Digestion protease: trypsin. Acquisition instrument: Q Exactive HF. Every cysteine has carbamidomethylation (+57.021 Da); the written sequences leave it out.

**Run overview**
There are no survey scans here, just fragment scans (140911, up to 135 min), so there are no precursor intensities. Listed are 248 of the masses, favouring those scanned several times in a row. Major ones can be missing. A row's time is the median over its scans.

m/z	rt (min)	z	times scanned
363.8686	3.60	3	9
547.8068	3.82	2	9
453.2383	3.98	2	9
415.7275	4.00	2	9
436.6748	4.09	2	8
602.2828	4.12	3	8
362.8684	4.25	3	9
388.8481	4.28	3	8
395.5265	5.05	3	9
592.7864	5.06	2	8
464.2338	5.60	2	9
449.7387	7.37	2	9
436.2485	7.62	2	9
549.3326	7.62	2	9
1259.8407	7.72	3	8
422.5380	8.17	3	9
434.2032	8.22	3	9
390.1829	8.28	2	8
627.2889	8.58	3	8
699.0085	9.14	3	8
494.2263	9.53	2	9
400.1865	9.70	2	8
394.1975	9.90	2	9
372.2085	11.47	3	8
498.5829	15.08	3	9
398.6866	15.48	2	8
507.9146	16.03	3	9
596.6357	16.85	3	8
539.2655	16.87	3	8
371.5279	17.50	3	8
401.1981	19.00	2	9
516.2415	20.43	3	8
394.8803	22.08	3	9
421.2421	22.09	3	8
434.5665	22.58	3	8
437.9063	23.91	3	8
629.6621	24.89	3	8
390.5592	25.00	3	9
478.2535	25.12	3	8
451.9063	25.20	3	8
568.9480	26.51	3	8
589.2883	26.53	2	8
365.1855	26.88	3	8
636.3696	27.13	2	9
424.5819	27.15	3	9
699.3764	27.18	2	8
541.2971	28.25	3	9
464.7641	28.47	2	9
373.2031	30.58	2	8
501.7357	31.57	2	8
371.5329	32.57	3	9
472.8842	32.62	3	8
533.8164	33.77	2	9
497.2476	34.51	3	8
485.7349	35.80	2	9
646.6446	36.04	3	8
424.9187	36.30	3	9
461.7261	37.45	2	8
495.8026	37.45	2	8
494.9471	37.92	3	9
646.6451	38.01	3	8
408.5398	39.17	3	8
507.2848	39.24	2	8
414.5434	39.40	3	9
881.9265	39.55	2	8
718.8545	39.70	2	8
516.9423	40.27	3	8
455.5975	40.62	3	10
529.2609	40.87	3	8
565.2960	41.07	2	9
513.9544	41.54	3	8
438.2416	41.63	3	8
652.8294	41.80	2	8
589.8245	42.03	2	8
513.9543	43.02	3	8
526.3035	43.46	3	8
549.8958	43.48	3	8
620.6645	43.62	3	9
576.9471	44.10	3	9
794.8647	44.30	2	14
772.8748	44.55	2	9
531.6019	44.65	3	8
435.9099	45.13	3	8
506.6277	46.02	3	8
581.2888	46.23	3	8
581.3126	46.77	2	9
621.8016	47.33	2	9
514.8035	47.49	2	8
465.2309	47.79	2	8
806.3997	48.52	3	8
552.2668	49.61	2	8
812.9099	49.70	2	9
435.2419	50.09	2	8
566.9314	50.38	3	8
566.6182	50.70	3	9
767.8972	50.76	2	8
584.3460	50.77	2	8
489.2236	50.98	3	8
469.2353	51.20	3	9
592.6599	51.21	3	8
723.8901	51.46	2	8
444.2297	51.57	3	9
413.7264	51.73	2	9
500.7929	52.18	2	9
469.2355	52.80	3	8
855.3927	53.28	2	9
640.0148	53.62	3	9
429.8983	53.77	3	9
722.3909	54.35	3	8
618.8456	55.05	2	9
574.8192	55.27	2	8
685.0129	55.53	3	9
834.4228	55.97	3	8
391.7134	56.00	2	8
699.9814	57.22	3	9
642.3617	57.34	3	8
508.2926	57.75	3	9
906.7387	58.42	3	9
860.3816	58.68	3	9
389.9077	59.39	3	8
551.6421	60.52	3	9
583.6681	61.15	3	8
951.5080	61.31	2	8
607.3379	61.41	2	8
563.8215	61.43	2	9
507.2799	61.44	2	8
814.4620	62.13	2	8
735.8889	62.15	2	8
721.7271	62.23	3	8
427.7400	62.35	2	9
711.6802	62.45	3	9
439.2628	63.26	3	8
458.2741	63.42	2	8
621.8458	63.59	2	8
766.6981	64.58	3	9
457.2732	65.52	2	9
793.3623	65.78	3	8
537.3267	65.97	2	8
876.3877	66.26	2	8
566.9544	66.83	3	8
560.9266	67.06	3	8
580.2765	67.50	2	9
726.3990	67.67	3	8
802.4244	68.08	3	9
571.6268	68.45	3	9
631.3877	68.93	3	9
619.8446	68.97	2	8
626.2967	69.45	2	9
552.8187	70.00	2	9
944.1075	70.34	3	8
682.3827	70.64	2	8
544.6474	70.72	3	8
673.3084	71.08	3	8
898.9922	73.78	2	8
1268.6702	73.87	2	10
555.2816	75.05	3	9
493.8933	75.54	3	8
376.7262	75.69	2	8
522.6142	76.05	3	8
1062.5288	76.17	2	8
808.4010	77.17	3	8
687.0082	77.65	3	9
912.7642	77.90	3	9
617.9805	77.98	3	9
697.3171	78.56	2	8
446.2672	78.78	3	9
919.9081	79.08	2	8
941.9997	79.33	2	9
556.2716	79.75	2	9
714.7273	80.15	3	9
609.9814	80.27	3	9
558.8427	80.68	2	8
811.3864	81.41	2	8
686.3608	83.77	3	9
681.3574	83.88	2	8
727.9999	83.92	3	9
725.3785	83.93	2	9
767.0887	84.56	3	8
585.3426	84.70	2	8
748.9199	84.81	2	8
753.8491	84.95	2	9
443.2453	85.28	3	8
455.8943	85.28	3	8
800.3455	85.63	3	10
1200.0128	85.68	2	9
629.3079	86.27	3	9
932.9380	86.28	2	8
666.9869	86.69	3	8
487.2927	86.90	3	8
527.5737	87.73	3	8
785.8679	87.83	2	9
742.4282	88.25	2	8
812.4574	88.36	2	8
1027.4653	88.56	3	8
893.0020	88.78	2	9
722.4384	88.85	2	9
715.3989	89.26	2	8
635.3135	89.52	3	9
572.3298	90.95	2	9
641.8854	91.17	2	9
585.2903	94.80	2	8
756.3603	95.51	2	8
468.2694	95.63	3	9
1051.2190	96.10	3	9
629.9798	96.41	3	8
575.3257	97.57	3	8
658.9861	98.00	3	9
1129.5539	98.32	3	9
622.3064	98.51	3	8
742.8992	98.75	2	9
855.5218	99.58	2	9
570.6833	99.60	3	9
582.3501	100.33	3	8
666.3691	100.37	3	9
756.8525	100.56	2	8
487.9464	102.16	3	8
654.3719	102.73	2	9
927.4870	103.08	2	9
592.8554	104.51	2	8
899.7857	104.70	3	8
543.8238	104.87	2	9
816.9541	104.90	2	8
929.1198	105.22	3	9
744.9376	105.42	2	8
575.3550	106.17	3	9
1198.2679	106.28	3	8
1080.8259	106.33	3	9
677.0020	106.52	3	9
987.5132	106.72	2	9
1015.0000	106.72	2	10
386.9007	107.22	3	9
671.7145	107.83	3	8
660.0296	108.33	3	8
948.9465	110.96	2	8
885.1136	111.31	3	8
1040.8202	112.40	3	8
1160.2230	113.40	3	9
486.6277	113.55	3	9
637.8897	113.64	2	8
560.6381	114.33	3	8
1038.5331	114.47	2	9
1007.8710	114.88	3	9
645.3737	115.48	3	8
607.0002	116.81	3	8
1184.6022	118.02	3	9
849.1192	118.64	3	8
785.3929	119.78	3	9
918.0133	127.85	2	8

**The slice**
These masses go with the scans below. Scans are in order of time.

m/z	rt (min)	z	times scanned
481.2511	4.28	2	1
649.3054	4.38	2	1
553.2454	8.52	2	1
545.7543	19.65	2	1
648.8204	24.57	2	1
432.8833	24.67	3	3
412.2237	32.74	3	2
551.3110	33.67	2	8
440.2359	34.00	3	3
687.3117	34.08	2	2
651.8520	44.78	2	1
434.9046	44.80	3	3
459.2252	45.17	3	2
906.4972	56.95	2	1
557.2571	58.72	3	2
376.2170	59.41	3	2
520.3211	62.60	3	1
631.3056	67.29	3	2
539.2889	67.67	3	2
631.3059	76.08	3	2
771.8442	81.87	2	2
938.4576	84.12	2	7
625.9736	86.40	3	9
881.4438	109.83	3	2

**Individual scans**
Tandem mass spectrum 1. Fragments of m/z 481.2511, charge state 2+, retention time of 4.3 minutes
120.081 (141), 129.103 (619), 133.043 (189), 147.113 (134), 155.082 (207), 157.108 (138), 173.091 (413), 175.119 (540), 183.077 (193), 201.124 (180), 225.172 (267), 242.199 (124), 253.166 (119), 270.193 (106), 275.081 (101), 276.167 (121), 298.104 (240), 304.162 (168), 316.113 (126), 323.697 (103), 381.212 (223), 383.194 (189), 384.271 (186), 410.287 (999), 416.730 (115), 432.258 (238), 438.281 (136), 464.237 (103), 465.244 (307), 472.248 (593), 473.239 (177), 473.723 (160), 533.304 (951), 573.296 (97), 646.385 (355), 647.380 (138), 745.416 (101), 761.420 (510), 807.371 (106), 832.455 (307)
Potential peptides:
  EADITKER (prob. 99%)
Peak labels:
120.081 141 unknown
129.103 619 unknown
133.043 189 unknown
147.113 134 unknown
155.082 207 unknown
157.108 138 y1-H2O+
173.091 413 a2+
175.119 540 y1+
183.077 193 b2-H2O+
201.124 180 unknown
225.172 267 unknown
242.199 124 unknown
253.166 119 unknown
270.193 106 unknown
275.081 101 unknown
276.167 121 unknown
298.104 240 b3-H2O+
304.162 168 y2+
316.113 126 b3+
323.697 103 y5++
381.212 223 y6++
383.194 189 unknown
384.271 186 unknown
410.287 999 unknown
416.730 115 y7++
432.258 238 y3+
438.281 136 unknown
464.237 103 unknown
465.244 307 unknown
472.248 593 p-H2O++
473.239 177 unknown
473.723 160 unknown
533.304 951 y4+
573.296 97 unknown
646.385 355 y5+
647.380 138 unknown
745.416 101 unknown
761.420 510 y6+
807.371 106 unknown
832.455 307 y7+

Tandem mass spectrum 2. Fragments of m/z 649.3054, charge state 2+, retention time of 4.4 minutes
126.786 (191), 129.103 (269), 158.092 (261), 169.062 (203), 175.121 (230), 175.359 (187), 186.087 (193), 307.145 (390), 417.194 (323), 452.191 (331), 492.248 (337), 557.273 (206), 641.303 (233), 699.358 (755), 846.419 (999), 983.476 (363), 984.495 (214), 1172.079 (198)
Potential peptides:
  NAEHFSHNSVR (prob. 99%)
Peak labels:
126.786 191 unknown
129.103 269 unknown
158.092 261 a2+
169.062 203 b2-NH3+
175.121 230 y1+
175.359 187 unknown
186.087 193 b2+
307.145 390 unknown
417.194 323 unknown
452.191 331 b4+
492.248 337 y8++
557.273 206 unknown
641.303 233 unknown
699.358 755 y6+
846.419 999 y7+
983.476 363 y8+
984.495 214 unknown
1172.079 198 unknown

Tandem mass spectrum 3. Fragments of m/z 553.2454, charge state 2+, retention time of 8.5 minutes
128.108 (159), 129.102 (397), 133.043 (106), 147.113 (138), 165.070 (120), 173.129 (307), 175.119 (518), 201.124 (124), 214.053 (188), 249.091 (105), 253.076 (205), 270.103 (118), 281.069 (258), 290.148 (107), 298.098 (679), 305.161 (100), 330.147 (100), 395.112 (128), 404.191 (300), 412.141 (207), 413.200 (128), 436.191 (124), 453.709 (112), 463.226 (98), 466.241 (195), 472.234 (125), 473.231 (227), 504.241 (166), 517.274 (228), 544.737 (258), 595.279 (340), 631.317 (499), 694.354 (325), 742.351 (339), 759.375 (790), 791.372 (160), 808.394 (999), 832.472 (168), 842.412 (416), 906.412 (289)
Potential peptides: unidentified

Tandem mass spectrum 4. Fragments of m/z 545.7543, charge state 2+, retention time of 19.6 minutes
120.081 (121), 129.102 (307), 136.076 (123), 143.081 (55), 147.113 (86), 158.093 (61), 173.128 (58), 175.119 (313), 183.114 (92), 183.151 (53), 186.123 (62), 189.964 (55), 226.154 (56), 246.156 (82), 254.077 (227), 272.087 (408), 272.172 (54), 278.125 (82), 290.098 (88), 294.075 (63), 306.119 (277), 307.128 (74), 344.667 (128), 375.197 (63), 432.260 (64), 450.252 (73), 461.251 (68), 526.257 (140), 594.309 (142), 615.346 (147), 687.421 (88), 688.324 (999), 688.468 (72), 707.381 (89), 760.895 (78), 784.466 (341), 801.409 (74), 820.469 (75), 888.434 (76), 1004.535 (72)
Potential peptides: not identified

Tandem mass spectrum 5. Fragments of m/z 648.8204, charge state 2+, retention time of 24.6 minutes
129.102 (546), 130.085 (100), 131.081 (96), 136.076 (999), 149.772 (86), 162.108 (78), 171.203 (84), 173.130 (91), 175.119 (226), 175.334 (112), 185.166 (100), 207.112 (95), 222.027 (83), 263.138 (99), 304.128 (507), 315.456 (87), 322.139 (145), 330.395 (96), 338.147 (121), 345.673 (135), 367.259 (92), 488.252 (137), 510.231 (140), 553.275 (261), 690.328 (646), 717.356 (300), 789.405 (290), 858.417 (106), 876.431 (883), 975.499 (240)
Potential peptides:
  GTYVSVHSSGFR (prob. 99%)
Peak labels:
129.102 546 unknown
130.085 100 unknown
131.081 96 a2+
136.076 999 immonium Y
149.772 86 unknown
162.108 78 unknown
171.203 84 unknown
173.130 91 unknown
175.119 226 y1+
175.334 112 unknown
185.166 100 unknown
207.112 95 unknown
222.027 83 unknown
263.138 99 int YV
304.128 507 b3-H2O+
315.456 87 unknown
322.139 145 b3+
330.395 96 unknown
338.147 121 unknown
345.673 135 y6++
367.259 92 unknown
488.252 137 y9++
510.231 140 unknown
553.275 261 y5+
690.328 646 y6+
717.356 300 unknown
789.405 290 y7+
858.417 106 y8-H2O+
876.431 883 y8+
975.499 240 y9+

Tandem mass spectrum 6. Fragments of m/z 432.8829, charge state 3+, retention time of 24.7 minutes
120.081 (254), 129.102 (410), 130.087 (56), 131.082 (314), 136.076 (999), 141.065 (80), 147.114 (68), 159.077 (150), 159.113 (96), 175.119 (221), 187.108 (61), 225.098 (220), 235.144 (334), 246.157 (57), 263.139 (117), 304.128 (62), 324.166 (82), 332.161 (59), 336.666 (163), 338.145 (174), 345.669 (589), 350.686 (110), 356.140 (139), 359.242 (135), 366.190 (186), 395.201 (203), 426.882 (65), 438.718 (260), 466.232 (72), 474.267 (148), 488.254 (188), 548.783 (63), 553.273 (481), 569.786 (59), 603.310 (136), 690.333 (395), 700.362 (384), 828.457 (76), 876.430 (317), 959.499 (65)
The same neutral mass as scan 5, in a different charge state and at about the same time. The peaks in common include scan 5's y1+, y5+, y6+, y6++, y8+ and y9++.
Potential peptides:
  GTYVSVHSSGFR (prob. 99%)
Peak labels:
120.081 254 immonium F
129.102 410 unknown
130.087 56 unknown
131.082 314 a2+
136.076 999 immonium Y
141.065 80 b2-H2O+
147.114 68 unknown
159.077 150 b2+
159.113 96 int VS-CO
175.119 221 y1+
187.108 61 int VS
225.098 220 int HS
235.144 334 int YV-CO
246.157 57 unknown
263.139 117 int YV
304.128 62 b3-H2O+
324.166 82 int SVH
332.161 59 unknown
336.666 163 y6-H2O++
338.145 174 unknown
345.669 589 y6++
350.686 110 unknown
356.140 139 unknown
359.242 135 unknown
366.190 186 unknown
395.201 203 y7++
426.882 65 p-H2O+++
438.718 260 y8++
466.232 72 unknown
474.267 148 unknown
488.254 188 y9++
548.783 63 unknown
553.273 481 y5+
569.786 59 y10++
603.310 136 unknown
690.333 395 y6+
700.362 384 unknown
828.457 76 unknown
876.430 317 y8+
959.499 65 unknown

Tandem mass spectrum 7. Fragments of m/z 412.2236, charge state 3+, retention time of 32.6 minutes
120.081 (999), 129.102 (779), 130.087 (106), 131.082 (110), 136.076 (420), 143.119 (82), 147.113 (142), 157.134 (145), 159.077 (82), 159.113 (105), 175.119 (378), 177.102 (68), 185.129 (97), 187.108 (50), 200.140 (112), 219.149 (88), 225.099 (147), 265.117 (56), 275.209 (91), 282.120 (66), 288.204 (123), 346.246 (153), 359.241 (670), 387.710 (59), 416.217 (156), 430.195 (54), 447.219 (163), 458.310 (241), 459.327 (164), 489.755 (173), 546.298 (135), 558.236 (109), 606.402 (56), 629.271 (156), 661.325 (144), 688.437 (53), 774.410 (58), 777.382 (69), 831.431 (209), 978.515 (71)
Potential peptides:
  SHGFEAFLAKK (prob. 99%)
Peak labels:
120.081 999 immonium F
129.102 779 y1-H2O+
130.087 106 y1-NH3+
131.082 110 unknown
136.076 420 unknown
143.119 82 unknown
147.113 142 y1+
157.134 145 unknown
159.077 82 unknown
159.113 105 unknown
175.119 378 unknown
177.102 68 unknown
185.129 97 unknown
187.108 50 unknown
200.140 112 unknown
219.149 88 unknown
225.099 147 b2+
265.117 56 unknown
275.209 91 y2+
282.120 66 b3+
288.204 123 unknown
346.246 153 y3+
359.241 670 unknown
387.710 59 unknown
416.217 156 unknown
430.195 54 unknown
447.219 163 unknown
458.310 241 unknown
459.327 164 y4+
489.755 173 unknown
546.298 135 unknown
558.236 109 b5+
606.402 56 y5+
629.271 156 b6+
661.325 144 unknown
688.437 53 unknown
774.410 58 unknown
777.382 69 unknown
831.431 209 unknown
978.515 71 unknown

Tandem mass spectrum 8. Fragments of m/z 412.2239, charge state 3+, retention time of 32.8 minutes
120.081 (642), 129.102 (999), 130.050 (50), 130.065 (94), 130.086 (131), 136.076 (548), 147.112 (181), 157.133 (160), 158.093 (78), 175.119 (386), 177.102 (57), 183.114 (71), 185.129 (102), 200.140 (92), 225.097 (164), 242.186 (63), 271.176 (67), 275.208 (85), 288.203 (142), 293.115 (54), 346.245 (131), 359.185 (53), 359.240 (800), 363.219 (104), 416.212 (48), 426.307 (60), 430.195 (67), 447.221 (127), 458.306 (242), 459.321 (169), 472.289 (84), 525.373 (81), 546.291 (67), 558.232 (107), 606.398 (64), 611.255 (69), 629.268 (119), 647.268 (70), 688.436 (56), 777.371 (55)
The same precursor as scan 7 and at about the same time. The peaks in common include that scan's b2+, b5+, b6+, y1+, y2+, y3+ and y5+.
Potential peptides:
  SHGFEAFLAKK (prob. 99%)
Peak labels:
120.081 642 immonium F
129.102 999 y1-H2O+
130.050 50 unknown
130.065 94 unknown
130.086 131 y1-NH3+
136.076 548 unknown
147.112 181 y1+
157.133 160 unknown
158.093 78 unknown
175.119 386 unknown
177.102 57 unknown
183.114 71 unknown
185.129 102 unknown
200.140 92 unknown
225.097 164 b2+
242.186 63 unknown
271.176 67 unknown
275.208 85 y2+
288.203 142 unknown
293.115 54 unknown
346.245 131 y3+
359.185 53 unknown
359.240 800 unknown
363.219 104 unknown
416.212 48 unknown
426.307 60 unknown
430.195 67 unknown
447.221 127 unknown
458.306 242 unknown
459.321 169 unknown
472.289 84 unknown
525.373 81 unknown
546.291 67 unknown
558.232 107 b5+
606.398 64 y5+
611.255 69 b6-H2O+
629.268 119 b6+
647.268 70 unknown
688.436 56 unknown
777.371 55 unknown

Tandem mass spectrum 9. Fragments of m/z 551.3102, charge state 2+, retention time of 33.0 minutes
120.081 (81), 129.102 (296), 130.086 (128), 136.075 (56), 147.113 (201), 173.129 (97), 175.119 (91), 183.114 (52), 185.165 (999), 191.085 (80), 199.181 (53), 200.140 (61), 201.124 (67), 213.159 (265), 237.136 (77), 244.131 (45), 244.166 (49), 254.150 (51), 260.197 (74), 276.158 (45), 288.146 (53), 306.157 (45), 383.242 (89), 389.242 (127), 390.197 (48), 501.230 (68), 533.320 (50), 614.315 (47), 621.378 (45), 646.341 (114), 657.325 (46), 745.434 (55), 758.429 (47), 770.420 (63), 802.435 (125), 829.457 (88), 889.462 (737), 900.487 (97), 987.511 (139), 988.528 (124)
Potential peptides:
  LVSGVEQIEK (prob. 99%)
Peak labels:
120.081 81 unknown
129.102 296 y1-H2O+
130.086 128 y1-NH3+
136.075 56 unknown
147.113 201 y1+
173.129 97 unknown
175.119 91 unknown
183.114 52 unknown
185.165 999 a2+
191.085 80 unknown
199.181 53 unknown
200.140 61 unknown
201.124 67 unknown
213.159 265 b2+
237.136 77 unknown
244.131 45 int VSG
244.166 49 unknown
254.150 51 unknown
260.197 74 unknown
276.158 45 y2+
288.146 53 unknown
306.157 45 unknown
383.242 89 unknown
389.242 127 y3+
390.197 48 unknown
501.230 68 unknown
533.320 50 unknown
614.315 47 unknown
621.378 45 unknown
646.341 114 y5+
657.325 46 unknown
745.434 55 unknown
758.429 47 unknown
770.420 63 unknown
802.435 125 y7+
829.457 88 unknown
889.462 737 y8+
900.487 97 unknown
987.511 139 unknown
988.528 124 y9+

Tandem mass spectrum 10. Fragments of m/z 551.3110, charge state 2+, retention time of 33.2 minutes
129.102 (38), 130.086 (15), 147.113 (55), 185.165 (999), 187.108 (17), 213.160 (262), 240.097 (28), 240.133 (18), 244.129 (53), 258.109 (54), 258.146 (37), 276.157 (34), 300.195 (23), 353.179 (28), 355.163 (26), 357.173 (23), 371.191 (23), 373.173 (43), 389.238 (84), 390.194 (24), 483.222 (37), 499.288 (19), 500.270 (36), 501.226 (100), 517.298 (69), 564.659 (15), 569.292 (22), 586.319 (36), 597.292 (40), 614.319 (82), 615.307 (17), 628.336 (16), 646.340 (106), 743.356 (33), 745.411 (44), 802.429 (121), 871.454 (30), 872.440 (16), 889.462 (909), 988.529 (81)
The same precursor as scan 9 and at about the same time. Shared peaks include scan 9's b2+, y1+, y2+, y3+, y5+, y7+, y8+ and y9+.
Potential peptides:
  LVSGVEQIEK (prob. 99%)
Peak labels:
129.102 38 y1-H2O+
130.086 15 y1-NH3+
147.113 55 y1+
185.165 999 a2+
187.108 17 int VS
213.160 262 b2+
240.097 28 int EQ-H2O
240.133 18 unknown
244.129 53 int VSG
258.109 54 int EQ
258.146 37 y2-H2O+
276.157 34 y2+
300.195 23 b3+
353.179 28 int EQI-H2O
355.163 26 unknown
357.173 23 unknown
371.191 23 int EQI
373.173 43 int SGVE
389.238 84 y3+
390.194 24 unknown
483.222 37 unknown
499.288 19 y4-H2O+
500.270 36 y4-NH3+
501.226 100 unknown
517.298 69 y4+
564.659 15 unknown
569.292 22 unknown
586.319 36 unknown
597.292 40 unknown
614.319 82 unknown
615.307 17 unknown
628.336 16 y5-H2O+
646.340 106 y5+
743.356 33 unknown
745.411 44 y6+
802.429 121 y7+
871.454 30 y8-H2O+
872.440 16 y8-NH3+
889.462 909 y8+
988.529 81 y9+

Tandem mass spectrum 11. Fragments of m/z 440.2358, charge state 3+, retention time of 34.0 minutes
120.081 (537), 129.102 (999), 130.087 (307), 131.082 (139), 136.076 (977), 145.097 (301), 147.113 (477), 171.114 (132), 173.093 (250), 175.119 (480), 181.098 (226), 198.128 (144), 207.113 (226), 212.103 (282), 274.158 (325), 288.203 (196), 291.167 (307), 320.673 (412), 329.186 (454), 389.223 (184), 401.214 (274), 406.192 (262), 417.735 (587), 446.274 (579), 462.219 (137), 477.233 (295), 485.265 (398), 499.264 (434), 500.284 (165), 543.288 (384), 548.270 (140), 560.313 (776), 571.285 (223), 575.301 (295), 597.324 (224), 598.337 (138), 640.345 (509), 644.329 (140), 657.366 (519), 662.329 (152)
Potential peptides:
  KM[+15.9949]WLSPNGTIR (prob. 95%)
Peak labels:
120.081 537 unknown
129.102 999 unknown
130.087 307 unknown
131.082 139 unknown
136.076 977 unknown
145.097 301 unknown
147.113 477 unknown
171.114 132 unknown
173.093 250 unknown
175.119 480 y1+
181.098 226 unknown
198.128 144 unknown
207.113 226 unknown
212.103 282 unknown
274.158 325 unknown
288.203 196 y2+
291.167 307 unknown
320.673 412 y6-NH3++
329.186 454 y6++
389.223 184 unknown
401.214 274 unknown
406.192 262 unknown
417.735 587 unknown
446.274 579 y4+
462.219 137 b3+
477.233 295 unknown
485.265 398 unknown
499.264 434 unknown
500.284 165 unknown
543.288 384 y5-NH3+
548.270 140 unknown
560.313 776 y5+
571.285 223 unknown
575.301 295 b4+
597.324 224 unknown
598.337 138 b5-CH4SO+
640.345 509 y6-NH3+
644.329 140 b5-H2O+
657.366 519 y6+
662.329 152 b5+

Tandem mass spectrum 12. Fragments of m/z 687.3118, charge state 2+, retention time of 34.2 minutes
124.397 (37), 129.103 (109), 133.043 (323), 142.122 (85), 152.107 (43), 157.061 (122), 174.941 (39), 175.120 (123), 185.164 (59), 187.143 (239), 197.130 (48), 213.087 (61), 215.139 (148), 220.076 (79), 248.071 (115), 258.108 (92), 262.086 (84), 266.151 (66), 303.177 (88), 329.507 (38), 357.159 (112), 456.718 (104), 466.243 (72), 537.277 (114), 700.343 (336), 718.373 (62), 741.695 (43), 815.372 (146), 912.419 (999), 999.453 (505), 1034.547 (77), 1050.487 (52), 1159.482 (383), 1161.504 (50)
Potential peptides:
  LTCTPDYGYGAR (prob. 90%)
Peak labels:
124.397 37 unknown
129.103 109 unknown
133.043 323 immonium C(cam)
142.122 85 unknown
152.107 43 unknown
157.061 122 unknown
174.941 39 unknown
175.120 123 y1+
185.164 59 unknown
187.143 239 a2+
197.130 48 b2-H2O+
213.087 61 unknown
215.139 148 b2+
220.076 79 unknown
248.071 115 unknown
258.108 92 unknown
262.086 84 unknown
266.151 66 unknown
303.177 88 y3+
329.507 38 unknown
357.159 112 b3-H2O+
456.718 104 unknown
466.243 72 y4+
537.277 114 unknown
700.343 336 unknown
718.373 62 unknown
741.695 43 unknown
815.372 146 unknown
912.419 999 unknown
999.453 505 y9+
1034.547 77 unknown
1050.487 52 unknown
1159.482 383 y10+
1161.504 50 unknown

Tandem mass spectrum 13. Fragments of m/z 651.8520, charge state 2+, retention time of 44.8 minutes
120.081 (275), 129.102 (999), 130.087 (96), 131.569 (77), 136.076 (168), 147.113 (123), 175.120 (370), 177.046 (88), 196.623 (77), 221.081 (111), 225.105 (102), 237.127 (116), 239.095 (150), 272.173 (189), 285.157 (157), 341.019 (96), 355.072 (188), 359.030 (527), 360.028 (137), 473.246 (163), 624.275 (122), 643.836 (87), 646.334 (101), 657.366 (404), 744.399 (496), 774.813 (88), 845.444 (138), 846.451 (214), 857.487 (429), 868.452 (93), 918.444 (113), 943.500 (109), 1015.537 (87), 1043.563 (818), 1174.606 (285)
Compared with scan 11, this peptide measures about 16.00 Da lighter. Shared peaks include that scan's y1+ and y6+. Shifted by that mass: that scan's b5+ to 646.334.
Potential peptides:
  KMWLSPNGTIR (prob. 99%)
Peak labels:
120.081 275 unknown
129.102 999 unknown
130.087 96 unknown
131.569 77 unknown
136.076 168 unknown
147.113 123 unknown
175.120 370 y1+
177.046 88 unknown
196.623 77 unknown
221.081 111 unknown
225.105 102 unknown
237.127 116 unknown
239.095 150 unknown
272.173 189 unknown
285.157 157 unknown
341.019 96 unknown
355.072 188 unknown
359.030 527 unknown
360.028 137 unknown
473.246 163 unknown
624.275 122 unknown
643.836 87 unknown
646.334 101 b5+
657.366 404 y6+
744.399 496 y7+
774.813 88 unknown
845.444 138 unknown
846.451 214 unknown
857.487 429 y8+
868.452 93 unknown
918.444 113 unknown
943.500 109 unknown
1015.537 87 unknown
1043.563 818 y9+
1174.606 285 y10+

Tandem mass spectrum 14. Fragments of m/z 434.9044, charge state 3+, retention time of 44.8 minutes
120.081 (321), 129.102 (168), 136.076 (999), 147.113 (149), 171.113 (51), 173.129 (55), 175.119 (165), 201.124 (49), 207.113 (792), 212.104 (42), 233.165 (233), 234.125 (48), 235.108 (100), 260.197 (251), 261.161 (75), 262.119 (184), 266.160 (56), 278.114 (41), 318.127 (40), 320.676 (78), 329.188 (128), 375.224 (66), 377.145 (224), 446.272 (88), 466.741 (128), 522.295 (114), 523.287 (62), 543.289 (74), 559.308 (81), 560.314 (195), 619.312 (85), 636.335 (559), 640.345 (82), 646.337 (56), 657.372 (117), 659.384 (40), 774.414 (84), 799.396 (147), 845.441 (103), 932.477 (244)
Same neutral mass as scan 13, at another charge and at about the same time. Shared peaks include scan 13's b5+, y1+ and y6+.
Potential peptides:
  KMWLSPNGTIR (prob. 99%)
Peak labels:
120.081 321 unknown
129.102 168 unknown
136.076 999 unknown
147.113 149 unknown
171.113 51 unknown
173.129 55 unknown
175.119 165 y1+
201.124 49 unknown
207.113 792 unknown
212.104 42 unknown
233.165 233 unknown
234.125 48 unknown
235.108 100 unknown
260.197 251 unknown
261.161 75 unknown
262.119 184 unknown
266.160 56 unknown
278.114 41 unknown
318.127 40 unknown
320.676 78 y6-NH3++
329.188 128 y6++
375.224 66 unknown
377.145 224 unknown
446.272 88 y4+
466.741 128 unknown
522.295 114 unknown
523.287 62 unknown
543.289 74 y5-NH3+
559.308 81 b4+
560.314 195 y5+
619.312 85 unknown
636.335 559 unknown
640.345 82 y6-NH3+
646.337 56 b5+
657.372 117 y6+
659.384 40 unknown
774.414 84 unknown
799.396 147 unknown
845.441 103 unknown
932.477 244 unknown

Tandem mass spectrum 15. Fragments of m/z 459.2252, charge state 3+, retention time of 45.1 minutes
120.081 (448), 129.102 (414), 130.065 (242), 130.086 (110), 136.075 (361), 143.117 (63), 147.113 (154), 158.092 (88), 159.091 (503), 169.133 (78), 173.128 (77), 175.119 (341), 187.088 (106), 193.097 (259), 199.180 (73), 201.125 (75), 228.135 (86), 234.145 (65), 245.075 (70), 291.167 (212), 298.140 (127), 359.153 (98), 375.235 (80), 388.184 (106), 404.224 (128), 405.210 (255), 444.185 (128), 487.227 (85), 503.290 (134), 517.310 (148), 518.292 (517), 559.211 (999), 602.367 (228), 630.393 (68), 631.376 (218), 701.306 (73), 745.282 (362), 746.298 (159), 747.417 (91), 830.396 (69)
Potential peptides:
  RDGDDWILNGSK (prob. 99%)
Peak labels:
120.081 448 unknown
129.102 414 y1-H2O+
130.065 242 unknown
130.086 110 y1-NH3+
136.075 361 unknown
143.117 63 unknown
147.113 154 y1+
158.092 88 unknown
159.091 503 immonium W
169.133 78 unknown
173.128 77 unknown
175.119 341 unknown
187.088 106 unknown
193.097 259 unknown
199.180 73 unknown
201.125 75 unknown
228.135 86 int LN
234.145 65 y2+
245.075 70 unknown
291.167 212 y3+
298.140 127 unknown
359.153 98 unknown
375.235 80 unknown
388.184 106 y4-NH3+
404.224 128 unknown
405.210 255 y4+
444.185 128 b4+
487.227 85 unknown
503.290 134 unknown
517.310 148 unknown
518.292 517 y5+
559.211 999 b5+
602.367 228 unknown
630.393 68 unknown
631.376 218 y6+
701.306 73 unknown
745.282 362 b6+
746.298 159 unknown
747.417 91 unknown
830.396 69 unknown

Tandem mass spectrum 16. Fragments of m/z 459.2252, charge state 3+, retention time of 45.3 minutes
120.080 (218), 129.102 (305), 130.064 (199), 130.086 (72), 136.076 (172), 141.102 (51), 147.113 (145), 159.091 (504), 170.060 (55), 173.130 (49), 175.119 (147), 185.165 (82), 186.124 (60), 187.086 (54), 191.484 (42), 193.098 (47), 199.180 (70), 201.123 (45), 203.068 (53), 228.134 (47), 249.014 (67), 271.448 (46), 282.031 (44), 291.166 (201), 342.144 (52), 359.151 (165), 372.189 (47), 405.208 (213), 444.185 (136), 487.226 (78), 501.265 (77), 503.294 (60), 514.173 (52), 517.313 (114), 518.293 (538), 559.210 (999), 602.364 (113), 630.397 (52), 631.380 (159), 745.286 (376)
Same precursor as scan 15 and at about the same time. Shared peaks include scan 15's b4+, b5+, b6+, y1+, y3+, y4+, y5+ and y6+.
Potential peptides:
  RDGDDWILNGSK (prob. 99%)
Peak labels:
120.080 218 unknown
129.102 305 y1-H2O+
130.064 199 unknown
130.086 72 y1-NH3+
136.076 172 unknown
141.102 51 unknown
147.113 145 y1+
159.091 504 immonium W
170.060 55 unknown
173.130 49 unknown
175.119 147 unknown
185.165 82 unknown
186.124 60 unknown
187.086 54 unknown
191.484 42 unknown
193.098 47 unknown
199.180 70 unknown
201.123 45 unknown
203.068 53 unknown
228.134 47 int LN
249.014 67 unknown
271.448 46 unknown
282.031 44 unknown
291.166 201 y3+
342.144 52 unknown
359.151 165 unknown
372.189 47 int LNGS
405.208 213 y4+
444.185 136 b4+
487.226 78 unknown
501.265 77 y5-NH3+
503.294 60 unknown
514.173 52 unknown
517.313 114 unknown
518.293 538 y5+
559.210 999 b5+
602.364 113 unknown
630.397 52 unknown
631.380 159 y6+
745.286 376 b6+

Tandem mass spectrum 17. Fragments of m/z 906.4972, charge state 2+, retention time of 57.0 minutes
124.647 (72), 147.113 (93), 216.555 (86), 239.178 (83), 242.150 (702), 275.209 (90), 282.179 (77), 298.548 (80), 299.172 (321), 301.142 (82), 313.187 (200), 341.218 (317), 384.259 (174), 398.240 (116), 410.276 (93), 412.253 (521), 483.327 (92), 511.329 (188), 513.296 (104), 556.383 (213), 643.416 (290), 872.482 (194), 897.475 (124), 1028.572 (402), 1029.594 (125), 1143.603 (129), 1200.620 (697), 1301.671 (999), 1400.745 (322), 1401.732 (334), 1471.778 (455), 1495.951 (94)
Potential peptides:
  GAIVAVTGDGVNDSPALKK (prob. 99%)
Peak labels:
124.647 72 unknown
147.113 93 y1+
216.555 86 unknown
239.178 83 unknown
242.150 702 b3+
275.209 90 y2+
282.179 77 int PAL
298.548 80 unknown
299.172 321 unknown
301.142 82 unknown
313.187 200 unknown
341.218 317 b4+
384.259 174 a5+
398.240 116 unknown
410.276 93 int PALK
412.253 521 b5+
483.327 92 a6+
511.329 188 b6+
513.296 104 unknown
556.383 213 y5+
643.416 290 y6+
872.482 194 y8+
897.475 124 unknown
1028.572 402 y10+
1029.594 125 unknown
1143.603 129 y11+
1200.620 697 y12+
1301.671 999 y13+
1400.745 322 y14+
1401.732 334 unknown
1471.778 455 y15+
1495.951 94 unknown

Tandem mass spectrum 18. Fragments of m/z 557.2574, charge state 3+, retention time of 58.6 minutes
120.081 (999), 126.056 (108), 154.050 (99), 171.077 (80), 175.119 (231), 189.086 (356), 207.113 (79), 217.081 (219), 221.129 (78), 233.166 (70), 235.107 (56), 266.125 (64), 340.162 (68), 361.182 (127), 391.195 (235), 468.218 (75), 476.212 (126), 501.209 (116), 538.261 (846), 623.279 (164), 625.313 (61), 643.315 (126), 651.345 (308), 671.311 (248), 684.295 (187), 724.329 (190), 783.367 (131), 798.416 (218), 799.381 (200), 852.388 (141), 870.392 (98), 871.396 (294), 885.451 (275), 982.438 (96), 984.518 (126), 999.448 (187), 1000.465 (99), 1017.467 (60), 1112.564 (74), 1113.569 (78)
Potential peptides: none found

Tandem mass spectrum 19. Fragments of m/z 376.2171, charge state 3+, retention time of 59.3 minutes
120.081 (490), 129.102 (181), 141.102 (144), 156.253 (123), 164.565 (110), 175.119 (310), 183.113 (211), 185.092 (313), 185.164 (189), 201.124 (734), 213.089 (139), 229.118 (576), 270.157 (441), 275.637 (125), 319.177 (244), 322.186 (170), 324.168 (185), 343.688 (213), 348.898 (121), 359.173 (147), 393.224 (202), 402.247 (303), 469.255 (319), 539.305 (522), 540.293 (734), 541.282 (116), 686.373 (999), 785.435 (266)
Potential peptides:
  LDLVFHNIR (prob. 99%)
Peak labels:
120.081 490 immonium F
129.102 181 unknown
141.102 144 unknown
156.253 123 unknown
164.565 110 unknown
175.119 310 y1+
183.113 211 unknown
185.092 313 unknown
185.164 189 unknown
201.124 734 a2+
213.089 139 unknown
229.118 576 b2+
270.157 441 y4++
275.637 125 unknown
319.177 244 unknown
322.186 170 unknown
324.168 185 unknown
343.688 213 y5++
348.898 121 unknown
359.173 147 unknown
393.224 202 y6++
402.247 303 y3+
469.255 319 unknown
539.305 522 y4+
540.293 734 unknown
541.282 116 unknown
686.373 999 y5+
785.435 266 y6+

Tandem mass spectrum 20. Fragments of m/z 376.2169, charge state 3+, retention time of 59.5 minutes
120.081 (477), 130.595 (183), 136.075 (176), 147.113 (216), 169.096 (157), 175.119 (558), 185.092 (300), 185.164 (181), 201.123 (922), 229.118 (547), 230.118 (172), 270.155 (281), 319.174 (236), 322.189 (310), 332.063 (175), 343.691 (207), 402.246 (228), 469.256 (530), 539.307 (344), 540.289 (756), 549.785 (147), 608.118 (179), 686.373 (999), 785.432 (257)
Same precursor as scan 19 and at about the same time. Shared peaks include scan 19's b2+, y1+, y3+, y4+, y4++, y5+ and y5++.
Potential peptides:
  LDLVFHNIR (prob. 99%)
Peak labels:
120.081 477 immonium F
130.595 183 unknown
136.075 176 unknown
147.113 216 unknown
169.096 157 unknown
175.119 558 y1+
185.092 300 unknown
185.164 181 unknown
201.123 922 a2+
229.118 547 b2+
230.118 172 unknown
270.155 281 y4++
319.174 236 unknown
322.189 310 unknown
332.063 175 unknown
343.691 207 y5++
402.246 228 y3+
469.256 530 unknown
539.307 344 y4+
540.289 756 unknown
549.785 147 unknown
608.118 179 unknown
686.373 999 y5+
785.432 257 unknown

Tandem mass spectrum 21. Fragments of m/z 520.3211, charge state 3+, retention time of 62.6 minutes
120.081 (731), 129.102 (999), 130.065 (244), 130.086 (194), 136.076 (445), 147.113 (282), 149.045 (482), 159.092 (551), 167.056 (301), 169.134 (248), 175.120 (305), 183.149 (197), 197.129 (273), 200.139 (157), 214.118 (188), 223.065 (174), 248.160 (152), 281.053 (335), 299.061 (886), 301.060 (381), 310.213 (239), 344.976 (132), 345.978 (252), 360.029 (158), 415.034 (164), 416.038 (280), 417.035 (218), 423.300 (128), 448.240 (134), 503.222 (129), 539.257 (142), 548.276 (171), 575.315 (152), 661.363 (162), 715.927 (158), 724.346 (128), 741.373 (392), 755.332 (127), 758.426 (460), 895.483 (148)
Potential peptides:
  KPVLLLHPLGGWTK (prob. 99%)
Peak labels:
120.081 731 unknown
129.102 999 y1-H2O+
130.065 244 unknown
130.086 194 y1-NH3+
136.076 445 unknown
147.113 282 y1+
149.045 482 unknown
159.092 551 immonium W
167.056 301 unknown
169.134 248 unknown
175.120 305 unknown
183.149 197 unknown
197.129 273 unknown
200.139 157 unknown
214.118 188 unknown
223.065 174 unknown
248.160 152 y2+
281.053 335 unknown
299.061 886 unknown
301.060 381 unknown
310.213 239 int PVL
344.976 132 unknown
345.978 252 unknown
360.029 158 unknown
415.034 164 unknown
416.038 280 unknown
417.035 218 unknown
423.300 128 unknown
448.240 134 y8++
503.222 129 unknown
539.257 142 unknown
548.276 171 y5+
575.315 152 unknown
661.363 162 y6+
715.927 158 y13++
724.346 128 unknown
741.373 392 unknown
755.332 127 unknown
758.426 460 y7+
895.483 148 y8+

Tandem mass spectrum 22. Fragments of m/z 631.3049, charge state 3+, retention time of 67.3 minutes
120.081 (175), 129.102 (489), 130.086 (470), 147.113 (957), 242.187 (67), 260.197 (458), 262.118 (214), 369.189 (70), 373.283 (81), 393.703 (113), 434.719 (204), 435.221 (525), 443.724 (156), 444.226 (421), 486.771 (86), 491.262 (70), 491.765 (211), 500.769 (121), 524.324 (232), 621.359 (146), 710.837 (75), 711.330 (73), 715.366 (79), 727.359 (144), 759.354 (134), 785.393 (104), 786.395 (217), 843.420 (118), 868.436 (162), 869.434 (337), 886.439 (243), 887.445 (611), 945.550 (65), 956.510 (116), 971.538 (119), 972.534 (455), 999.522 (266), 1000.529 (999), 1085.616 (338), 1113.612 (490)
Potential peptides:
  FNLPPSVM[+15.9949]EHFETATR (prob. 35%)
Peak labels:
120.081 175 immonium F
129.102 489 unknown
130.086 470 unknown
147.113 957 unknown
242.187 67 unknown
260.197 458 unknown
262.118 214 b2+
369.189 70 unknown
373.283 81 unknown
393.703 113 unknown
434.719 204 unknown
435.221 525 unknown
443.724 156 unknown
444.226 421 unknown
486.771 86 unknown
491.262 70 unknown
491.765 211 unknown
500.769 121 unknown
524.324 232 unknown
621.359 146 unknown
710.837 75 y12++
711.330 73 unknown
715.366 79 unknown
727.359 144 y13-CH4SO++
759.354 134 y13++
785.393 104 unknown
786.395 217 unknown
843.420 118 y7-H2O+
868.436 162 unknown
869.434 337 unknown
886.439 243 unknown
887.445 611 unknown
945.550 65 unknown
956.510 116 unknown
971.538 119 unknown
972.534 455 unknown
999.522 266 unknown
1000.529 999 unknown
1085.616 338 unknown
1113.612 490 unknown

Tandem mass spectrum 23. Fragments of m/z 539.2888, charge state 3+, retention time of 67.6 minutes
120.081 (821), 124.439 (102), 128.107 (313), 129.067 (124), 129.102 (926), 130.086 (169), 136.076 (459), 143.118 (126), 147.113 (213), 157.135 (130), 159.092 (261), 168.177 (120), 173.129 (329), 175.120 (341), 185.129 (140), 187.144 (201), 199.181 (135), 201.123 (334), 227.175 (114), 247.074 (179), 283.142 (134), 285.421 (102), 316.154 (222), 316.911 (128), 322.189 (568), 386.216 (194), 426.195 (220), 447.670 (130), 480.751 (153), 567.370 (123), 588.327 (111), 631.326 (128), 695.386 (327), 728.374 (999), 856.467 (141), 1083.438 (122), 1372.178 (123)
Potential peptides:
  VTTVDMLKPPPDFR (prob. 90%)
Peak labels:
120.081 821 immonium F
124.439 102 unknown
128.107 313 unknown
129.067 124 unknown
129.102 926 unknown
130.086 169 unknown
136.076 459 unknown
143.118 126 unknown
147.113 213 unknown
157.135 130 unknown
159.092 261 unknown
168.177 120 unknown
173.129 329 a2+
175.120 341 y1+
185.129 140 unknown
187.144 201 unknown
199.181 135 unknown
201.123 334 b2+
227.175 114 unknown
247.074 179 unknown
283.142 134 unknown
285.421 102 unknown
316.154 222 int TVD
316.911 128 unknown
322.189 568 y2+
386.216 194 unknown
426.195 220 unknown
447.670 130 unknown
480.751 153 unknown
567.370 123 unknown
588.327 111 unknown
631.326 128 y5+
695.386 327 unknown
728.374 999 y6+
856.467 141 y7+
1083.438 122 unknown
1372.178 123 unknown

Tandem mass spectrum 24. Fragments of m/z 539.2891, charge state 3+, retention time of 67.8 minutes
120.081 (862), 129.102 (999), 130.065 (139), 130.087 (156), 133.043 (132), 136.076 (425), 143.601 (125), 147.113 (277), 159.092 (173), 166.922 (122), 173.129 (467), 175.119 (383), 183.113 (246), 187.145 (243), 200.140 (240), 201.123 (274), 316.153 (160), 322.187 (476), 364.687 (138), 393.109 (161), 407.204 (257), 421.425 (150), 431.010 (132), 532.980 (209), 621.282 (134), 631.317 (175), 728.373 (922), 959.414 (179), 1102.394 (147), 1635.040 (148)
Same precursor as scan 23 and at about the same time. The peaks in common include that scan's b2+, y1+, y2+, y5+ and y6+.
Potential peptides:
  VTTVDMLKPPPDFR (prob. 90%)
Peak labels:
120.081 862 immonium F
129.102 999 unknown
130.065 139 unknown
130.087 156 unknown
133.043 132 unknown
136.076 425 unknown
143.601 125 unknown
147.113 277 unknown
159.092 173 unknown
166.922 122 unknown
173.129 467 a2+
175.119 383 y1+
183.113 246 b2-H2O+
187.145 243 unknown
200.140 240 unknown
201.123 274 b2+
316.153 160 unknown
322.187 476 y2+
364.687 138 y6++
393.109 161 unknown
407.204 257 unknown
421.425 150 unknown
431.010 132 unknown
532.980 209 unknown
621.282 134 unknown
631.317 175 y5+
728.373 922 y6+
959.414 179 unknown
1102.394 147 unknown
1635.040 148 unknown

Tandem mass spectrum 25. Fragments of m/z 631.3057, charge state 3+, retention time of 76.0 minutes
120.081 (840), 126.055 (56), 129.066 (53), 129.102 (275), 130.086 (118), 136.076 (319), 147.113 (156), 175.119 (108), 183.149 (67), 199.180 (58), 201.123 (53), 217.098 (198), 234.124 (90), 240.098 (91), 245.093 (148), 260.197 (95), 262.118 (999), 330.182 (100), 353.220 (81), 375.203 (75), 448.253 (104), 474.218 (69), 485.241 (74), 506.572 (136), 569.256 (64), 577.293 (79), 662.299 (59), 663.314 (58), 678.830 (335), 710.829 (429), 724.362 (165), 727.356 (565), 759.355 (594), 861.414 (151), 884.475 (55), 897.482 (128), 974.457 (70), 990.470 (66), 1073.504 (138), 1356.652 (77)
Potential peptides:
  FNLPPSVM[+15.9949]EHFETATR (prob. 99%)
Peak labels:
120.081 840 immonium F
126.055 56 unknown
129.066 53 unknown
129.102 275 unknown
130.086 118 unknown
136.076 319 unknown
147.113 156 unknown
175.119 108 y1+
183.149 67 unknown
199.180 58 unknown
201.123 53 unknown
217.098 198 unknown
234.124 90 a2+
240.098 91 unknown
245.093 148 b2-NH3+
260.197 95 unknown
262.118 999 b2+
330.182 100 unknown
353.220 81 unknown
375.203 75 b3+
448.253 104 y4+
474.218 69 unknown
485.241 74 unknown
506.572 136 y13+++
569.256 64 y9++
577.293 79 y5+
662.299 59 y11++
663.314 58 unknown
678.830 335 y12-CH4SO++
710.829 429 y12++
724.362 165 y6+
727.356 565 y13-CH4SO++
759.355 594 y13++
861.414 151 y7+
884.475 55 unknown
897.482 128 unknown
974.457 70 unknown
990.470 66 y8+
1073.504 138 y9-CH4SO+
1356.652 77 y12-CH4SO+

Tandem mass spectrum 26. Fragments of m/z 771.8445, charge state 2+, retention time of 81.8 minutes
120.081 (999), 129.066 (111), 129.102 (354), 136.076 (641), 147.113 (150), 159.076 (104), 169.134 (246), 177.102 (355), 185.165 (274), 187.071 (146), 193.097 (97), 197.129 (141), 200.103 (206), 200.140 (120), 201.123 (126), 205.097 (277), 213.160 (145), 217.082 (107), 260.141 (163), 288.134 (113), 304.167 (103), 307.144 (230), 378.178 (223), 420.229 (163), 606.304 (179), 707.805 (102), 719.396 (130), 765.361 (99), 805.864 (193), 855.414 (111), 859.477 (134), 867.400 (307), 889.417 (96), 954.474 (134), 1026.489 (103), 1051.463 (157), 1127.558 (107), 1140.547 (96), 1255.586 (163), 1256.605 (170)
Potential peptides:
  GETDEEYIWCIK (prob. 99%)
Peak labels:
120.081 999 unknown
129.066 111 unknown
129.102 354 y1-H2O+
136.076 641 immonium Y
147.113 150 y1+
159.076 104 a2+
169.134 246 unknown
177.102 355 unknown
185.165 274 unknown
187.071 146 b2+
193.097 97 unknown
197.129 141 unknown
200.103 206 unknown
200.140 120 unknown
201.123 126 unknown
205.097 277 unknown
213.160 145 unknown
217.082 107 unknown
260.141 163 unknown
288.134 113 unknown
304.167 103 unknown
307.144 230 unknown
378.178 223 unknown
420.229 163 y3+
606.304 179 y4+
707.805 102 unknown
719.396 130 y5+
765.361 99 unknown
805.864 193 unknown
855.414 111 unknown
859.477 134 unknown
867.400 307 unknown
889.417 96 unknown
954.474 134 unknown
1026.489 103 unknown
1051.463 157 unknown
1127.558 107 unknown
1140.547 96 y8+
1255.586 163 y9+
1256.605 170 unknown

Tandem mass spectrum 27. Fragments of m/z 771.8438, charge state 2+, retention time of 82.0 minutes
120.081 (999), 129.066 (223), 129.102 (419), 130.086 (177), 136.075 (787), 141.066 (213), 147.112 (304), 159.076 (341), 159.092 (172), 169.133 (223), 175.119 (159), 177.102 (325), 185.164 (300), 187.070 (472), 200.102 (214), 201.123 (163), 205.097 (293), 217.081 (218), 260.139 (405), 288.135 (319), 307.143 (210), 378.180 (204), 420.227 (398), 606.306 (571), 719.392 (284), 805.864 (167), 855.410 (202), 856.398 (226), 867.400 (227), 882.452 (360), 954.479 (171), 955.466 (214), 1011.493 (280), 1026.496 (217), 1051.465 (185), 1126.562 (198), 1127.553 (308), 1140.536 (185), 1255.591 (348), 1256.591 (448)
Same precursor as scan 26 and at about the same time. The peaks in common include scan 26's b2+, y1+, y3+, y4+, y5+ and y8+.
Potential peptides:
  GETDEEYIWCIK (prob. 99%)
Peak labels:
120.081 999 unknown
129.066 223 unknown
129.102 419 y1-H2O+
130.086 177 y1-NH3+
136.075 787 immonium Y
141.066 213 unknown
147.112 304 y1+
159.076 341 a2+
159.092 172 immonium W
169.133 223 unknown
175.119 159 unknown
177.102 325 unknown
185.164 300 unknown
187.070 472 b2+
200.102 214 unknown
201.123 163 unknown
205.097 293 unknown
217.081 218 unknown
260.139 405 unknown
288.135 319 unknown
307.143 210 unknown
378.180 204 unknown
420.227 398 y3+
606.306 571 y4+
719.392 284 y5+
805.864 167 unknown
855.410 202 unknown
856.398 226 unknown
867.400 227 unknown
882.452 360 y6+
954.479 171 unknown
955.466 214 unknown
1011.493 280 y7+
1026.496 217 unknown
1051.465 185 unknown
1126.562 198 unknown
1127.553 308 unknown
1140.536 185 y8+
1255.591 348 unknown
1256.591 448 unknown

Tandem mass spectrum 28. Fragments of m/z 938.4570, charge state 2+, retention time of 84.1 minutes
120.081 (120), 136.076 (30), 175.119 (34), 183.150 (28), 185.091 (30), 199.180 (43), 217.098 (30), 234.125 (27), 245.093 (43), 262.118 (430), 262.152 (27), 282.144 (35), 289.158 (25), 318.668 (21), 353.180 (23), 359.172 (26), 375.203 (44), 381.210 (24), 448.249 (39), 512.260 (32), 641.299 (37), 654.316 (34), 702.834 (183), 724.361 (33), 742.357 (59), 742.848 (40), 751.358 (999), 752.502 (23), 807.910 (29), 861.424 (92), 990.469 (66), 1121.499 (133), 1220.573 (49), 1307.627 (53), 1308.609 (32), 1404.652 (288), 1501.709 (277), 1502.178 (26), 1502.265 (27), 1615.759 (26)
Against scan 25, this peptide measures about 16.00 Da lighter. Shared peaks include that scan's b2+, b3+, y1+, y4+, y6+, y7+ and y8+. Moved by the same mass, divided by the ion's charge: scan 25's y11++ to 654.316, y12++ to 702.834, y13++ to 751.358.
Potential peptides:
  FNLPPSVMEHFETATR (prob. 99%)
Peak labels:
120.081 120 immonium F
136.076 30 unknown
175.119 34 y1+
183.150 28 unknown
185.091 30 int PS
199.180 43 unknown
217.098 30 unknown
234.125 27 a2+
245.093 43 b2-NH3+
262.118 430 b2+
262.152 27 unknown
282.144 35 int PPS
289.158 25 unknown
318.668 21 unknown
353.180 23 unknown
359.172 26 unknown
375.203 44 b3+
381.210 24 int PPSV
448.249 39 y4+
512.260 32 unknown
641.299 37 b11-H2O++
654.316 34 y11++
702.834 183 y12++
724.361 33 y6+
742.357 59 y13-H2O++
742.848 40 y13-NH3++
751.358 999 y13++
752.502 23 unknown
807.910 29 y14++
861.424 92 y7+
990.469 66 y8+
1121.499 133 y9+
1220.573 49 y10+
1307.627 53 y11+
1308.609 32 unknown
1404.652 288 y12+
1501.709 277 y13+
1502.178 26 unknown
1502.265 27 unknown
1615.759 26 unknown

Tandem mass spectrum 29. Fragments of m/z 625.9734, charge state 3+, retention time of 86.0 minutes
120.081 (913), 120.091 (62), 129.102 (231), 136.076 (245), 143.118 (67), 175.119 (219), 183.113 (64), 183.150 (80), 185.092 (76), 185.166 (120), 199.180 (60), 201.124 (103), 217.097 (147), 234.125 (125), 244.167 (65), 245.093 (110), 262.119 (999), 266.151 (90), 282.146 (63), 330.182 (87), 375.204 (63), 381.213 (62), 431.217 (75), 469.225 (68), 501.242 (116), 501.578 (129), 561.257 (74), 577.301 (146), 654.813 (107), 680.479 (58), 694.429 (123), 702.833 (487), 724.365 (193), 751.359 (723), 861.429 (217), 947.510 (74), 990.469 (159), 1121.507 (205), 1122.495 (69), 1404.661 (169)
Same neutral mass as scan 28, in a different charge state, but 2 min later. Shared peaks include that scan's y1+, y6+, y7+, y8+, y9+, y12+, y12++ and y13++.
Potential peptides:
  FNLPPSVMEHFETATR (prob. 99%)
Peak labels:
120.081 913 immonium F
120.091 62 unknown
129.102 231 unknown
136.076 245 unknown
143.118 67 unknown
175.119 219 y1+
183.113 64 unknown
183.150 80 unknown
185.092 76 int PS
185.166 120 unknown
199.180 60 unknown
201.124 103 unknown
217.097 147 unknown
234.125 125 a2+
244.167 65 unknown
245.093 110 b2-NH3+
262.119 999 b2+
266.151 90 unknown
282.146 63 int PPS
330.182 87 y3-NH3+
375.204 63 b3+
381.213 62 int PPSV
431.217 75 y7++
469.225 68 unknown
501.242 116 y13+++
501.578 129 y13+++ 13C
561.257 74 y9++
577.301 146 y5+
654.813 107 unknown
680.479 58 unknown
694.429 123 unknown
702.833 487 y12++
724.365 193 y6+
751.359 723 y13++
861.429 217 y7+
947.510 74 unknown
990.469 159 y8+
1121.507 205 y9+
1122.495 69 unknown
1404.661 169 y12+

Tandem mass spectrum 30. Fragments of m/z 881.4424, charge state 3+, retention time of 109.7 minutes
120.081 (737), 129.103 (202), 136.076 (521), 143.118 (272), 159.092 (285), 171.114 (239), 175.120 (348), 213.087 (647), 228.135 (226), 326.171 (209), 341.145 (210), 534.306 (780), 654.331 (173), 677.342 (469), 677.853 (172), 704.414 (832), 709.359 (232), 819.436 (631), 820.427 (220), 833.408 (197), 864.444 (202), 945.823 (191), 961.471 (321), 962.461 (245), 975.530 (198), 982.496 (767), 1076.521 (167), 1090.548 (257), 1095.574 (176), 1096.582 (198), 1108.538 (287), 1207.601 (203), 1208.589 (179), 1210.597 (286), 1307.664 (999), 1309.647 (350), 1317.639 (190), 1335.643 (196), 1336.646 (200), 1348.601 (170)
Potential peptides:
  SSWTEKLEFVQPDLYDGIPVYR (prob. 99%)
Peak labels:
120.081 737 immonium F
129.103 202 unknown
136.076 521 immonium Y
143.118 272 int GI-CO
159.092 285 immonium W
171.114 239 int GI
175.120 348 y1+
213.087 647 int PD
228.135 226 int VQ
326.171 209 int PDL
341.145 210 int QPD
534.306 780 y4+
654.331 173 y11++
677.342 469 unknown
677.853 172 unknown
704.414 832 y6+
709.359 232 y12-H2O++
819.436 631 y7+
820.427 220 unknown
833.408 197 unknown
864.444 202 unknown
945.823 191 unknown
961.471 321 b8+
962.461 245 unknown
975.530 198 unknown
982.496 767 y8+
1076.521 167 unknown
1090.548 257 unknown
1095.574 176 y9+
1096.582 198 y9+ 13C
1108.538 287 b9+
1207.601 203 b10+
1208.589 179 unknown
1210.597 286 y10+
1307.664 999 y11+
1309.647 350 unknown
1317.639 190 b11-H2O+
1335.643 196 b11+
1336.646 200 b11+ 13C
1348.601 170 unknown

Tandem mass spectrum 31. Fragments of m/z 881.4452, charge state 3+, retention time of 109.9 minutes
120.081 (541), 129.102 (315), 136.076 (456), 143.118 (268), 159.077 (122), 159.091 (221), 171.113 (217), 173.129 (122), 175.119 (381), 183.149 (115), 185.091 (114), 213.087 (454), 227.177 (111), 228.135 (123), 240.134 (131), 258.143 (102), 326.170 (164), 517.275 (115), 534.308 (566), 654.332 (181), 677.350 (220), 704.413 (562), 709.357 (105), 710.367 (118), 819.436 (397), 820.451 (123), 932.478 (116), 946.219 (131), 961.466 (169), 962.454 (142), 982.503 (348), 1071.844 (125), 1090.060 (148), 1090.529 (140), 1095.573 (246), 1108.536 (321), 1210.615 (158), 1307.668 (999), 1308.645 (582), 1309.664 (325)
The same precursor as scan 30 and at about the same time. Shared peaks include scan 30's y1+, y4+, y6+, y7+, y8+, y10+, y11+ and y11++.
Potential peptides:
  SSWTEKLEFVQPDLYDGIPVYR (prob. 90%)
Peak labels:
120.081 541 immonium F
129.102 315 unknown
136.076 456 immonium Y
143.118 268 int GI-CO
159.077 122 unknown
159.091 221 immonium W
171.113 217 int GI
173.129 122 unknown
175.119 381 y1+
183.149 115 unknown
185.091 114 int PD-CO
213.087 454 int PD
227.177 111 unknown
228.135 123 int VQ
240.134 131 int EK-H2O
258.143 102 int EK
326.170 164 int PDL
517.275 115 y4-NH3+
534.308 566 y4+
654.332 181 y11++
677.350 220 unknown
704.413 562 y6+
709.357 105 y12-H2O++
710.367 118 unknown
819.436 397 y7+
820.451 123 unknown
932.478 116 unknown
946.219 131 unknown
961.466 169 b8+
962.454 142 unknown
982.503 348 y8+
1071.844 125 unknown
1090.060 148 unknown
1090.529 140 b9-H2O+
1095.573 246 unknown
1108.536 321 b9+
1210.615 158 y10+
1307.668 999 y11+
1308.645 582 unknown
1309.664 325 unknown

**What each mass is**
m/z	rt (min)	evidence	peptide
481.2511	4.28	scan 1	EADITKER
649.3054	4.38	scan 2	NAEHFSHNSVR
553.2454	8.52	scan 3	unknown
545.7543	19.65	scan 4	unknown
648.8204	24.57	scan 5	GTYVSVHSSGFR
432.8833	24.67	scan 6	GTYVSVHSSGFR
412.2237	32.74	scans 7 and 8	SHGFEAFLAKK
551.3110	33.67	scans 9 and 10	LVSGVEQIEK
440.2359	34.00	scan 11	KM[+15.9949]WLSPNGTIR
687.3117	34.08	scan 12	LTCTPDYGYGAR
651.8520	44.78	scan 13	KMWLSPNGTIR
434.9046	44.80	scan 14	KMWLSPNGTIR
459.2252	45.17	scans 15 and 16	RDGDDWILNGSK
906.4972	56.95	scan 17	GAIVAVTGDGVNDSPALKK
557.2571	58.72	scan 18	unknown
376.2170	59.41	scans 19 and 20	LDLVFHNIR
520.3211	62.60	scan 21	KPVLLLHPLGGWTK
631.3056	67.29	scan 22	FNLPPSVM[+15.9949]EHFETATR (only a guess)
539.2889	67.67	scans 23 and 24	VTTVDMLKPPPDFR
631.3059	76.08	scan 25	FNLPPSVM[+15.9949]EHFETATR
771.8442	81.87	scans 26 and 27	GETDEEYIWCIK
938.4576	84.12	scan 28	FNLPPSVMEHFETATR
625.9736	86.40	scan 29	FNLPPSVMEHFETATR
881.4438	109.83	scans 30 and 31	SSWTEKLEFVQPDLYDGIPVYR